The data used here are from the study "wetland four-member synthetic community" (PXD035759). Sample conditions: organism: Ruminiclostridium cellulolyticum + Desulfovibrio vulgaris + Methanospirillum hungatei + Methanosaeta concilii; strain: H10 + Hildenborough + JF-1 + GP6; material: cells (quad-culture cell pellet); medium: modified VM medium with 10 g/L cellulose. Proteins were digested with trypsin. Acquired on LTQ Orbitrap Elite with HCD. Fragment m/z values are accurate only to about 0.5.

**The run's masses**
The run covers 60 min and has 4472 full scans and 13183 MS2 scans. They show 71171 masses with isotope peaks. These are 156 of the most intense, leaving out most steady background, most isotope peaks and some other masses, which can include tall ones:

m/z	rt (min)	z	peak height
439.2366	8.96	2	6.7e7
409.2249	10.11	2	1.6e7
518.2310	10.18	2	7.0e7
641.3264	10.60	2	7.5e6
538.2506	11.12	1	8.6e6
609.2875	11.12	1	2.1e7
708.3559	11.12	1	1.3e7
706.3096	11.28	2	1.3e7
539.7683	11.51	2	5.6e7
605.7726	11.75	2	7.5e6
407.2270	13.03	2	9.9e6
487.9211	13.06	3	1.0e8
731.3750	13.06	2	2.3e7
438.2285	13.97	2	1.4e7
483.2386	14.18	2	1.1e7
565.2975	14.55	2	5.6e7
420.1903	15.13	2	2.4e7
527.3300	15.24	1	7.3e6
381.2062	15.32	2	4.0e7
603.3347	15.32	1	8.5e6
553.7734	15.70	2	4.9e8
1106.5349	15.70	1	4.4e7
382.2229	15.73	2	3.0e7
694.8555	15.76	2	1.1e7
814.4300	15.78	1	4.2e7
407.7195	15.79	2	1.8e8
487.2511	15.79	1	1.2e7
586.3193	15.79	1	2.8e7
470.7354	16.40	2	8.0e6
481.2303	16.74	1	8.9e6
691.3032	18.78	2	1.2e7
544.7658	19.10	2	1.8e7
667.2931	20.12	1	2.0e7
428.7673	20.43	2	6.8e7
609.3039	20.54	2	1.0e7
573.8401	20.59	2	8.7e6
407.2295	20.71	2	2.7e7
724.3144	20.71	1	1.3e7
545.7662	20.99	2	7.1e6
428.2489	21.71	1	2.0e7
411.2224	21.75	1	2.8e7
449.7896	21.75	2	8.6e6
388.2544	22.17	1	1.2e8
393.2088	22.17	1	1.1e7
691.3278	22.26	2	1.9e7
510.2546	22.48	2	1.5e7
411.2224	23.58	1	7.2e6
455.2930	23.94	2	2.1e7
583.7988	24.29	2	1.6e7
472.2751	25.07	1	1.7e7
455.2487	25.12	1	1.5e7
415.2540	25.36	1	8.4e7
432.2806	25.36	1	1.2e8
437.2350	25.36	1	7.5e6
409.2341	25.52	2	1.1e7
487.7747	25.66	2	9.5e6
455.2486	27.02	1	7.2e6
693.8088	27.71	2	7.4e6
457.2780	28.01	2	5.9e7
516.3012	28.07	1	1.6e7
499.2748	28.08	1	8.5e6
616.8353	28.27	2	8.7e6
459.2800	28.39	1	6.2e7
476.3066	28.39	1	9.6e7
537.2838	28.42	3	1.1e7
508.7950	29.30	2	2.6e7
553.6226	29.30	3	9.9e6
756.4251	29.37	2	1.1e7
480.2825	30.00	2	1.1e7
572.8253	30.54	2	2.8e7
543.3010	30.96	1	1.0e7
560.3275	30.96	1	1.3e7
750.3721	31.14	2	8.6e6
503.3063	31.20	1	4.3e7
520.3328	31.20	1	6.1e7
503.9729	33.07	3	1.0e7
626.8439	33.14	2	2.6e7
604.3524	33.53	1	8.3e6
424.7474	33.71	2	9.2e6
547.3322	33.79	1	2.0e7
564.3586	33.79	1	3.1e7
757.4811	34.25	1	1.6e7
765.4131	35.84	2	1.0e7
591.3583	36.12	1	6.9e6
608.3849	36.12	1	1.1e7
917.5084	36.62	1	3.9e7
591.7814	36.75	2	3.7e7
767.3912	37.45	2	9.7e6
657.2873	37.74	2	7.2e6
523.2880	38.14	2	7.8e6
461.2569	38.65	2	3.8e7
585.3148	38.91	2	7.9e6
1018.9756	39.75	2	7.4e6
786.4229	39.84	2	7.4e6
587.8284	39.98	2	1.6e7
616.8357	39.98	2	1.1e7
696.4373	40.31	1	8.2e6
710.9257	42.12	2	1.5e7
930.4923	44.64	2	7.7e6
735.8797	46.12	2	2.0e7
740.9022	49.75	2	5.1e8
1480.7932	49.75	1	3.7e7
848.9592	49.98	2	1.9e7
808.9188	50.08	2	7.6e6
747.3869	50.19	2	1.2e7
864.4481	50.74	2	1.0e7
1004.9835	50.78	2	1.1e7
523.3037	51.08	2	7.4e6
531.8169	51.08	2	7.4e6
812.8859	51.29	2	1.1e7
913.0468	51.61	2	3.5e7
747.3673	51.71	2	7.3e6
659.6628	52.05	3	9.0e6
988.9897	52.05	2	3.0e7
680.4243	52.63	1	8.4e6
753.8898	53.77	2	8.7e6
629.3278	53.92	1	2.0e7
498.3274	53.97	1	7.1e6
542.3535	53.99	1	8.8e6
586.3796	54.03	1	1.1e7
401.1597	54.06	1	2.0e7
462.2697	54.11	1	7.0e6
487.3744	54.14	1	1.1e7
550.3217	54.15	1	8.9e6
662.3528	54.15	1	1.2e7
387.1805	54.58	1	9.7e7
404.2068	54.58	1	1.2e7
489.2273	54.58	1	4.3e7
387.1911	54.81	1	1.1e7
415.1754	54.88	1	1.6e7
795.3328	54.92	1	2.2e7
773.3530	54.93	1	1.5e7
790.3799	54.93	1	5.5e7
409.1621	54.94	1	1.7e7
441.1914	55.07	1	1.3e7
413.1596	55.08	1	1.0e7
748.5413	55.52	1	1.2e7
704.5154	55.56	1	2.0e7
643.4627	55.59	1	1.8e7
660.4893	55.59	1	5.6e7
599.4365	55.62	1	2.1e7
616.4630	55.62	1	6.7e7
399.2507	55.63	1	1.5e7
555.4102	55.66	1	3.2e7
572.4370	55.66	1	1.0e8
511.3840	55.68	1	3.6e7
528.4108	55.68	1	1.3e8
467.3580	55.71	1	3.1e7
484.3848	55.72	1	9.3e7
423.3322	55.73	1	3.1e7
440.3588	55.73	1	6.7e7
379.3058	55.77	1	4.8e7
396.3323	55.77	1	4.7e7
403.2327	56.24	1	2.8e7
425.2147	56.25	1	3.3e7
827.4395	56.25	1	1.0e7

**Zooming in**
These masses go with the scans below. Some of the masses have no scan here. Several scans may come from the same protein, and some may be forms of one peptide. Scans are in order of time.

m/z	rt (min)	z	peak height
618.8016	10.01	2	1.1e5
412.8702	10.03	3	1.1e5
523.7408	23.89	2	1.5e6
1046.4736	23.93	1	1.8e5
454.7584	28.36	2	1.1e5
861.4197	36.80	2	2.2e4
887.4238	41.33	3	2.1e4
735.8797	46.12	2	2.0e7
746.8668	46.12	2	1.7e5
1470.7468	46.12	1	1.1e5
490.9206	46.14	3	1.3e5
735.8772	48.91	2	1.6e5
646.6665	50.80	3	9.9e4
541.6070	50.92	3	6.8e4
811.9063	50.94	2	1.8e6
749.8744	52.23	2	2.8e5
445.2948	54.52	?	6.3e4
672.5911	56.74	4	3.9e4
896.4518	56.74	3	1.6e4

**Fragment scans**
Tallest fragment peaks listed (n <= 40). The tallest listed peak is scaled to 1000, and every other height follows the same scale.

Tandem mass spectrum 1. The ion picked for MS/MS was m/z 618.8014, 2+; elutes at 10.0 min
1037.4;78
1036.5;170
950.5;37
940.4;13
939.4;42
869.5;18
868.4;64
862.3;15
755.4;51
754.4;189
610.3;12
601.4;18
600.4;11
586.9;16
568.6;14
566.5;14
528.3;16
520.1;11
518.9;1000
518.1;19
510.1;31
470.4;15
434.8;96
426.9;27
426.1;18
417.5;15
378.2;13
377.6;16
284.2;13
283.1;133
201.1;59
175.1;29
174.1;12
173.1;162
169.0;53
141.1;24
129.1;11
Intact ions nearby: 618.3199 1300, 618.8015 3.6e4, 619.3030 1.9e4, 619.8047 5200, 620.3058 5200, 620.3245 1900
Fragment assignments:
175.1 y1
528.3 y4
754.4 y6
868.4 y7
434.8 y7++
939.4 y8
1036.5 y9
518.9 y9++
201.1 b2
173.1 a2
755.4 y6 isotope
869.5 y7 isotope
940.4 y8 isotope
1037.4 y9 isotope
Best match: TVPANPQ[+0.9840]THDR
Assignment confidence: 0.95
Protein: Major tropism determinant N-terminal domain-containing protein (Ccel_1095, B8HZV4)

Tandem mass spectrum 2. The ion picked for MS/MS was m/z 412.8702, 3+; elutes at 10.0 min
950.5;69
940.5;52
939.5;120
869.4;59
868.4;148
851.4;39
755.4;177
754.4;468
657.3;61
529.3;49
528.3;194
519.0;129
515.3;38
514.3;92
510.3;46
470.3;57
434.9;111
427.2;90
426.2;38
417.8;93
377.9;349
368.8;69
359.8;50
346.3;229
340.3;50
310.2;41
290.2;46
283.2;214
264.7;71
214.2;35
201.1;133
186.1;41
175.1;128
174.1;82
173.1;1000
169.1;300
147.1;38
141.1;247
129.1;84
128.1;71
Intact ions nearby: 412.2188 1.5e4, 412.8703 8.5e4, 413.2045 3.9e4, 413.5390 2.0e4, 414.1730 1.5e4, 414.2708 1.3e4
Same neutral mass as scan 1, in a different charge state and at about the same time. The peaks in common include that scan's b2, y1, y4, y6, y7, y7++, y8 and y9++.
Fragment assignments:
175.1 y1
290.2 y2
427.2 y3
528.3 y4
264.7 y4++
657.3 y5
754.4 y6
377.9 y6++
868.4 y7
434.9 y7++
939.5 y8
470.3 y8++
519.0 y9++
201.1 b2
368.8 y6-H2O++
851.4 y7-NH3
173.1 a2
346.3 b7-H2O++ or y9+++
529.3 y4 isotope
755.4 y6 isotope
869.4 y7 isotope
940.5 y8 isotope
Best match: TVPANPQ[+0.9840]THDR
Assignment confidence: 0.98
Protein: Major tropism determinant N-terminal domain-containing protein (Ccel_1095, B8HZV4)

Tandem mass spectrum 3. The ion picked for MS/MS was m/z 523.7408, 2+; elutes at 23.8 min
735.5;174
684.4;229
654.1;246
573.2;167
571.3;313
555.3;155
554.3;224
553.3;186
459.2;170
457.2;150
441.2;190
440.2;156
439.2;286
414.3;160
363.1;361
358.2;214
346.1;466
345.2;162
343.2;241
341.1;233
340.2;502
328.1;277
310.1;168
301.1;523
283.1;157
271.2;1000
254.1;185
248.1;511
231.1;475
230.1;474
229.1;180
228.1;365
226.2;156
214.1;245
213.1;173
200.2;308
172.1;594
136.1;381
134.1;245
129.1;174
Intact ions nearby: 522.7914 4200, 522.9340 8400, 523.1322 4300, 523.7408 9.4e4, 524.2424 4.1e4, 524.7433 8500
Fragment assignments:
134.1 y1
248.1 y2
363.1 y3
172.1 b2
271.2 b3
358.2 b4
457.2 b5
571.3 b6
684.4 b7
231.1 y2-NH3
345.2 y3-H2O
346.1 y3-NH3
459.2 y4-NH3
573.2 y5-NH3
254.1 b3-NH3
340.2 b4-H2O
439.2 b5-H2O
553.3 b6-H2O
554.3 b6-NH3
Best match: NGVSVNIDND
Assignment confidence: 0.99
Protein: Major tropism determinant N-terminal domain-containing protein (Ccel_1095, B8HZV4)

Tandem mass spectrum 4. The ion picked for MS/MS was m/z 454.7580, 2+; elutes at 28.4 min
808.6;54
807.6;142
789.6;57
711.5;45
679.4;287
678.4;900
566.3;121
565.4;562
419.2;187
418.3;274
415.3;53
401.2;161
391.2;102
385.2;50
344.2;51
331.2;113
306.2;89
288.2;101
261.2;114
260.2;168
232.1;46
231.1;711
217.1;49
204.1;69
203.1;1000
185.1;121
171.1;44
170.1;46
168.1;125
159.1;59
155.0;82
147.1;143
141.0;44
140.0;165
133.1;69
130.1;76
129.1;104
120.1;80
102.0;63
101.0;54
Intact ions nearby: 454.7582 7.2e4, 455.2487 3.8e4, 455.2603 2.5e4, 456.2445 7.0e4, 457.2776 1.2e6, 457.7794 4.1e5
Fragment assignments:
147.1 y1
260.2 y2
331.2 y3
418.3 y4
565.4 y5
678.4 y6
807.6 y7
231.1 b2
344.2 b3
129.1 y1-H2O
401.2 y4-NH3
789.6 y7-H2O
203.1 a2
120.1 imm. F
566.3 y5 isotope
679.4 y6 isotope
808.6 y7 isotope
Best match: TEIFSAIK
Assignment confidence: 0.99
Protein: Major tropism determinant N-terminal domain-containing protein (Ccel_1095, B8HZV4)

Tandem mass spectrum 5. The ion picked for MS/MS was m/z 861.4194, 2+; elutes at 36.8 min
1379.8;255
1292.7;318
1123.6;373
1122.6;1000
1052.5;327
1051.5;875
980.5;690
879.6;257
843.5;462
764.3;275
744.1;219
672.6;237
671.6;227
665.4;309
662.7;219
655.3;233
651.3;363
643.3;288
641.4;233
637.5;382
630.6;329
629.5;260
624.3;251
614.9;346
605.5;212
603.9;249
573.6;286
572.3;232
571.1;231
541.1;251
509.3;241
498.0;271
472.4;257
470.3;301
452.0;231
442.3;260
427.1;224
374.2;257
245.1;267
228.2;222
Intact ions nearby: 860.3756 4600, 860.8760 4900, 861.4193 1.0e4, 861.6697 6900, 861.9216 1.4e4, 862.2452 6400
Fragment assignments:
651.3 y5
764.3 y6
879.6 y7
980.5 y8
1051.5 y9
1122.6 y10
1292.7 y12
1379.8 y13
228.2 b2
843.5 b9
470.3 b5-NH3
572.3 a6
643.3 a7
1052.5 y9 isotope
1123.6 y10 isotope
Best match: INDSGLAATDLW[+31.9898]SAQK
Assignment confidence: 0.85
Protein: Major tropism determinant N-terminal domain-containing protein (Ccel_1095, B8HZV4)

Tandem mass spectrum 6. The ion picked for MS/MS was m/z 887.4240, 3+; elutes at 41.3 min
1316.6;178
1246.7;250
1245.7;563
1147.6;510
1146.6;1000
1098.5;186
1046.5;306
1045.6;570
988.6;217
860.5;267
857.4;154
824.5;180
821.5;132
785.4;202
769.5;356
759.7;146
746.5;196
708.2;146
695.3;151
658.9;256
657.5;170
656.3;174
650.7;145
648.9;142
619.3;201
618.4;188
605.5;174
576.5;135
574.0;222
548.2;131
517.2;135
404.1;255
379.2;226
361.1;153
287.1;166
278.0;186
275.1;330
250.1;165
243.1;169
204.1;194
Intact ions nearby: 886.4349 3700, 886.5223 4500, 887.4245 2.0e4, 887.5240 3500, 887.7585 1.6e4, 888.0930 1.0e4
Fragment assignments:
204.1 y2
275.1 y3
404.1 y4
517.2 y5
618.4 y6
746.5 y7
860.5 y8
988.6 y10
1045.6 y11
1146.6 y12
574.0 y12++
1245.7 y13
278.0 b2
379.2 b3
656.3 b5
769.5 b6
1098.5 b9
1316.6 b10
658.9 b10++
250.1 a2
1046.5 y11 isotope
1147.6 y12 isotope
1246.7 y13 isotope
Best match: NYTYNLSNQW[+31.9898]VVTGGANQTIEAGK
Assignment confidence: 0.90
Protein: Major tropism determinant N-terminal domain-containing protein (Ccel_1095, B8HZV4)

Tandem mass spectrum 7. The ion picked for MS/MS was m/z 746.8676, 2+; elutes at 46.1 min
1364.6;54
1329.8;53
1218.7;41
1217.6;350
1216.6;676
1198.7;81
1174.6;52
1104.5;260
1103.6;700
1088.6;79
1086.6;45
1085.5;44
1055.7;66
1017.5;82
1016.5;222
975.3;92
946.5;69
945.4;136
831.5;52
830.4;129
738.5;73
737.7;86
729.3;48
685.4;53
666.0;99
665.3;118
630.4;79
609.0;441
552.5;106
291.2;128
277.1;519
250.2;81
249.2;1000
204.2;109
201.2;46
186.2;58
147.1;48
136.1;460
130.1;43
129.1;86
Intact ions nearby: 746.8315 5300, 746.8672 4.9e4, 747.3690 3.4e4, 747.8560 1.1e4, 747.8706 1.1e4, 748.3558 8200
Fragment assignments:
147.1 y1
204.2 y2
291.2 y3
945.4 y9
1016.5 y10
1103.6 y11
552.5 y11++
1216.6 y12
609.0 y12++
1329.8 y13
665.3 y13++
277.1 b2
685.4 b6
1055.7 b10
129.1 y1-H2O
186.2 y2-H2O
1085.5 y11-H2O
1086.6 y11-NH3
249.2 a2
1174.6 a11
737.7 precursor-H2O++
946.5 y9 isotope
1017.5 y10 isotope
1104.5 y11 isotope
1217.6 y12 isotope
Best match: YIISADAEGLFSGK with a sodium ion in place of a proton (+21.982 Da) (unlocalised)
Assignment confidence: 0.90
Protein: Major tropism determinant N-terminal domain-containing protein (Ccel_1095, B8HZV4)

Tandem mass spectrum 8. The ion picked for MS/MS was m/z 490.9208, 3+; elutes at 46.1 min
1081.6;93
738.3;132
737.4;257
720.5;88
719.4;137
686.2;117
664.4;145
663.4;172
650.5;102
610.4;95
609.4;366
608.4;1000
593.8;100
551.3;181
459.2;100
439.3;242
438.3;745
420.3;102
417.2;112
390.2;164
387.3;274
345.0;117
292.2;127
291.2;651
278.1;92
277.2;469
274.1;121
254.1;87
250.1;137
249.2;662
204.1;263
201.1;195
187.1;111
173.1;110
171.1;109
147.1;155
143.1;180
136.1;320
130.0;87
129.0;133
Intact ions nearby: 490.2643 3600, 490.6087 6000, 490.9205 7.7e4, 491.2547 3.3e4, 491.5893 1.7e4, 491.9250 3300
Against scan 7, this peptide measures about 21.98 Da lighter. The peaks in common include scan 7's b2, y1, y2 and y3. Shifted by that mass: that scan's b6 to 663.4, y11 to 1081.6.
Fragment assignments:
147.1 y1
204.1 y2
291.2 y3
438.3 y4
551.3 y5
608.4 y6
737.4 y7
1081.6 y11
277.2 b2
390.2 b3
663.4 b6
129.0 y1-H2O
274.1 y3-NH3
420.3 y4-H2O
719.4 y7-H2O
459.2 b4-H2O
249.2 a2
136.1 imm. Y
439.3 y4 isotope
609.4 y6 isotope
738.3 y7 isotope
Best match: YIISADAEGLFSGK
Assignment confidence: 0.99
Protein: Major tropism determinant N-terminal domain-containing protein (Ccel_1095, B8HZV4)

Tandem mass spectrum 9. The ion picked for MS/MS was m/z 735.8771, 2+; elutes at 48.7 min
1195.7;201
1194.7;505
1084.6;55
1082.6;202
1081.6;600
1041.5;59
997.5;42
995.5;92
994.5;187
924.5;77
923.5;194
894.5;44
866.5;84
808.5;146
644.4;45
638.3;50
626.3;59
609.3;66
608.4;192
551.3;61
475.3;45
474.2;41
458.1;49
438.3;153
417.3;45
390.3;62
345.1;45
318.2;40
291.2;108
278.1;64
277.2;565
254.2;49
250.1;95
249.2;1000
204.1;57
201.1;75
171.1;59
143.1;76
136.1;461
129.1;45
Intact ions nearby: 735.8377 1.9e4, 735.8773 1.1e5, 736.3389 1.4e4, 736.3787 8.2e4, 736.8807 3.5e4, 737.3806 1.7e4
Same neutral mass as scan 8, in a different charge state, but 3 min later. Shared peaks include scan 8's b2, b3, y2, y3, y4, y5, y6 and y11.
Fragment assignments:
204.1 y2
291.2 y3
438.3 y4
551.3 y5
608.4 y6
808.5 y8
923.5 y9
994.5 y10
1081.6 y11
1194.7 y12
277.2 b2
390.3 b3
129.1 y1-H2O
249.2 a2
609.3 y6 isotope
924.5 y9 isotope
995.5 y10 isotope
1082.6 y11 isotope
1195.7 y12 isotope
Best match: YIISADAEGLFSGK
Assignment confidence: 0.99
Protein: Major tropism determinant N-terminal domain-containing protein (Ccel_1095, B8HZV4)

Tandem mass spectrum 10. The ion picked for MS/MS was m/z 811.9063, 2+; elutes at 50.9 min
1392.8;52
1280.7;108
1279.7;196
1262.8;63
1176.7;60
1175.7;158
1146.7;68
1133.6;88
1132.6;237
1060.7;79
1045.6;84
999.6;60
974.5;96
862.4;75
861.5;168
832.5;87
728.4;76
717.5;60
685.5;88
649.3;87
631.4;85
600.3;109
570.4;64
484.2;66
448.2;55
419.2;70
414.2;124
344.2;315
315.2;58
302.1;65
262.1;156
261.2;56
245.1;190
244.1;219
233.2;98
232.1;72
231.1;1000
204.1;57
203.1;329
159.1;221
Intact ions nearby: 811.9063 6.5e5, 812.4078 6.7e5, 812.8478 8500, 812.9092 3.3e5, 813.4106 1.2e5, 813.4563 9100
Relative to scan 4, the neutral mass is about 714.30 Da heavier. Recurring here: scan 4's b2 and b3. Shifted by that mass: scan 4's y1 to 861.5 (y7 here), y2 to 974.5 (y8 here), y3 to 1045.6 (y9 here), y4 to 1132.6 (y10 here), y5 to 1279.7 (y11 here).
Fragment assignments:
262.1 y2
448.2 y3
861.5 y7
974.5 y8
1045.6 y9
1132.6 y10
1279.7 y11
1392.8 y12
231.1 b2
344.2 b3
649.3 b6
1060.7 b10
1175.7 b11
244.1 y2-H2O
631.4 b6-H2O
203.1 a2
159.1 imm. W
862.4 y7 isotope
1133.6 y10 isotope
1176.7 b11 isotope
1280.7 y11 isotope
Best match: TEIFSAIKGLDWQD
Assignment confidence: 0.99
Protein: Major tropism determinant N-terminal domain-containing protein (Ccel_1095, B8HZV4)

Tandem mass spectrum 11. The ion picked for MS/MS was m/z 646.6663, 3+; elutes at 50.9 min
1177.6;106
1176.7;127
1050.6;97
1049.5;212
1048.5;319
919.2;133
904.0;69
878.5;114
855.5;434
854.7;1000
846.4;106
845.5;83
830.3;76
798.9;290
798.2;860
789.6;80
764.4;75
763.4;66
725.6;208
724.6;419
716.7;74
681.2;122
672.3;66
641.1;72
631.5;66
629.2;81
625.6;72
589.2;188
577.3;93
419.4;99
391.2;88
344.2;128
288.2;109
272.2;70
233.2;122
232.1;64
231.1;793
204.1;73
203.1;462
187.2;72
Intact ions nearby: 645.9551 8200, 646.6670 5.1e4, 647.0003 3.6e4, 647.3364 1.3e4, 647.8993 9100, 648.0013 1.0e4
Relative to scan 10, the neutral mass is about 315.18 Da heavier. Recurring here: scan 10's b2 and b3. Moved by the same mass: scan 10's y2 to 577.3 (y5 here), y3 to 763.4 (y6 here), y7 to 1176.7 (y10 here).
Fragment assignments:
577.3 y5
763.4 y6
878.5 y7
1048.5 y9
1176.7 y10
589.2 y10++
681.2 y12++
724.6 y13++
798.2 y14++
854.7 y15++
919.2 y16++
231.1 b2
344.2 b3
845.5 y15-H2O++
203.1 a2
1049.5 y9 isotope
1177.6 y10 isotope
Best match: TEIFSAIKGLDWQ[+0.9840]DSVK
Assignment confidence: 0.90
Protein: Major tropism determinant N-terminal domain-containing protein (Ccel_1095, B8HZV4)

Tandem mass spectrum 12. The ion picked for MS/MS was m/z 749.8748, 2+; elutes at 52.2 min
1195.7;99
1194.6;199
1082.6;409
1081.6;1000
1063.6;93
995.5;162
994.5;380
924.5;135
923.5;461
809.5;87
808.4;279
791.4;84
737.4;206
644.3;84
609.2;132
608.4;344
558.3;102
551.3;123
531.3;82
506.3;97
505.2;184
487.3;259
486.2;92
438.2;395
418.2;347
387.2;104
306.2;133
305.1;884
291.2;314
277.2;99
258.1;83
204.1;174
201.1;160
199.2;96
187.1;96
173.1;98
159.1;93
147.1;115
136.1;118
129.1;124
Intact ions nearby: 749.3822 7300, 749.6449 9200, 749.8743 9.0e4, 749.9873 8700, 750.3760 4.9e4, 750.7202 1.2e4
Against scan 8, the neutral mass is about 27.99 Da heavier. Recurring here: scan 8's y1, y2, y3, y4, y5, y6, y7 and y11. Moved by the same mass: scan 8's b2 to 305.1, b3 to 418.2.
Fragment assignments:
147.1 y1
204.1 y2
291.2 y3
438.2 y4
551.3 y5
608.4 y6
737.4 y7
808.4 y8
923.5 y9
994.5 y10
1081.6 y11
1194.6 y12
305.1 b2
418.2 b3
505.2 b4
129.1 y1-H2O
187.1 y2-NH3
791.4 y8-NH3
1063.6 y11-H2O
487.3 b4-H2O
558.3 b5-H2O
277.2 a2
136.1 imm. Y
609.2 y6 isotope
809.5 y8 isotope
924.5 y9 isotope
995.5 y10 isotope
1082.6 y11 isotope
1195.7 y12 isotope
Best match: [+27.9949]-YIISADAEGLFSGK
Assignment confidence: 0.85
Protein: Major tropism determinant N-terminal domain-containing protein (Ccel_1095, B8HZV4)

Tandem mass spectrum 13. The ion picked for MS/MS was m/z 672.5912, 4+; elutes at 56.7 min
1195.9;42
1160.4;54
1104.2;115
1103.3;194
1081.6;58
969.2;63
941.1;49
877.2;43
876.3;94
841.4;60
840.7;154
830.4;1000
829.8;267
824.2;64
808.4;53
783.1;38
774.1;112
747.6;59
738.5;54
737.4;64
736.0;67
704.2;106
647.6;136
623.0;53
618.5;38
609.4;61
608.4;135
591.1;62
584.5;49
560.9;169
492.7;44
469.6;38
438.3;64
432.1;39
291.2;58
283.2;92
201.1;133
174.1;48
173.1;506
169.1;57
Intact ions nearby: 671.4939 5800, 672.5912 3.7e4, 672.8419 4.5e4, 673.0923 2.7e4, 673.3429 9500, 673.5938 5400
Compared with scan 8, this peptide measures about 1216.60 Da heavier. Shared peaks include scan 8's y3, y4, y6, y7 and y11.
Fragment assignments:
291.2 y3
438.3 y4
608.4 y6
737.4 y7
808.4 y8
1081.6 y11
1103.3 y20++
1160.4 y21++
774.1 y21+++
1195.9 y22++
829.8 y23+++
201.1 b2
747.6 b13++
173.1 a2
Best match: TVPANPQTHDRYIISADAEGLFSGK
Assignment confidence: 0.99
Protein: Major tropism determinant N-terminal domain-containing protein (Ccel_1095, B8HZV4)

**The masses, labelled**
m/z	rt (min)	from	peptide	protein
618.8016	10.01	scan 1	TVPANPQ[+0.9840]THDR	Major tropism determinant N-terminal domain-containing protein (B8HZV4)
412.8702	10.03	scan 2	TVPANPQ[+0.9840]THDR	Major tropism determinant N-terminal domain-containing protein (B8HZV4)
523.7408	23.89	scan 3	NGVSVNIDND	Major tropism determinant N-terminal domain-containing protein (B8HZV4)
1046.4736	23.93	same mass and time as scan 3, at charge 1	NGVSVNIDND	Major tropism determinant N-terminal domain-containing protein (B8HZV4)
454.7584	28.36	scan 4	TEIFSAIK	Major tropism determinant N-terminal domain-containing protein (B8HZV4)
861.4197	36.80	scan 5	INDSGLAATDLW[+31.9898]SAQK	Major tropism determinant N-terminal domain-containing protein (B8HZV4)
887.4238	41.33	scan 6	NYTYNLSNQW[+31.9898]VVTGGANQTIEAGK	Major tropism determinant N-terminal domain-containing protein (B8HZV4)
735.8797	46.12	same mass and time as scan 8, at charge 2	YIISADAEGLFSGK	Major tropism determinant N-terminal domain-containing protein (B8HZV4)
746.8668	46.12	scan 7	YIISADAEGLFSGK plus a sodium ion in place of a proton (+21.982 Da), site not determined	Major tropism determinant N-terminal domain-containing protein (B8HZV4)
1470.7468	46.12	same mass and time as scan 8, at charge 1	YIISADAEGLFSGK	Major tropism determinant N-terminal domain-containing protein (B8HZV4)
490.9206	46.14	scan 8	YIISADAEGLFSGK	Major tropism determinant N-terminal domain-containing protein (B8HZV4)
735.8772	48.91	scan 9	YIISADAEGLFSGK	Major tropism determinant N-terminal domain-containing protein (B8HZV4)
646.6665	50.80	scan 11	TEIFSAIKGLDWQ[+0.9840]DSVK	Major tropism determinant N-terminal domain-containing protein (B8HZV4)
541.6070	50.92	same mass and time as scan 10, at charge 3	TEIFSAIKGLDWQD	Major tropism determinant N-terminal domain-containing protein (B8HZV4)
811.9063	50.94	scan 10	TEIFSAIKGLDWQD	Major tropism determinant N-terminal domain-containing protein (B8HZV4)
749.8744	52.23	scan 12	[+27.9949]-YIISADAEGLFSGK	Major tropism determinant N-terminal domain-containing protein (B8HZV4)
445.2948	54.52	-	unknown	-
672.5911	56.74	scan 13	TVPANPQTHDRYIISADAEGLFSGK	Major tropism determinant N-terminal domain-containing protein (B8HZV4)
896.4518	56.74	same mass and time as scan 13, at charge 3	TVPANPQTHDRYIISADAEGLFSGK	Major tropism determinant N-terminal domain-containing protein (B8HZV4)

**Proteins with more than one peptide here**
- Scans 1, 2, 3, 4, 5, 6, 7, 8, 9, 10, 11, 12 and 13: 9 peptides of Major tropism determinant N-terminal domain-containing protein (Ccel_1095, B8HZV4). These scans cover residues 151-166, 169-185, 191-215, 246-269 and 310-319 of its 341 residues.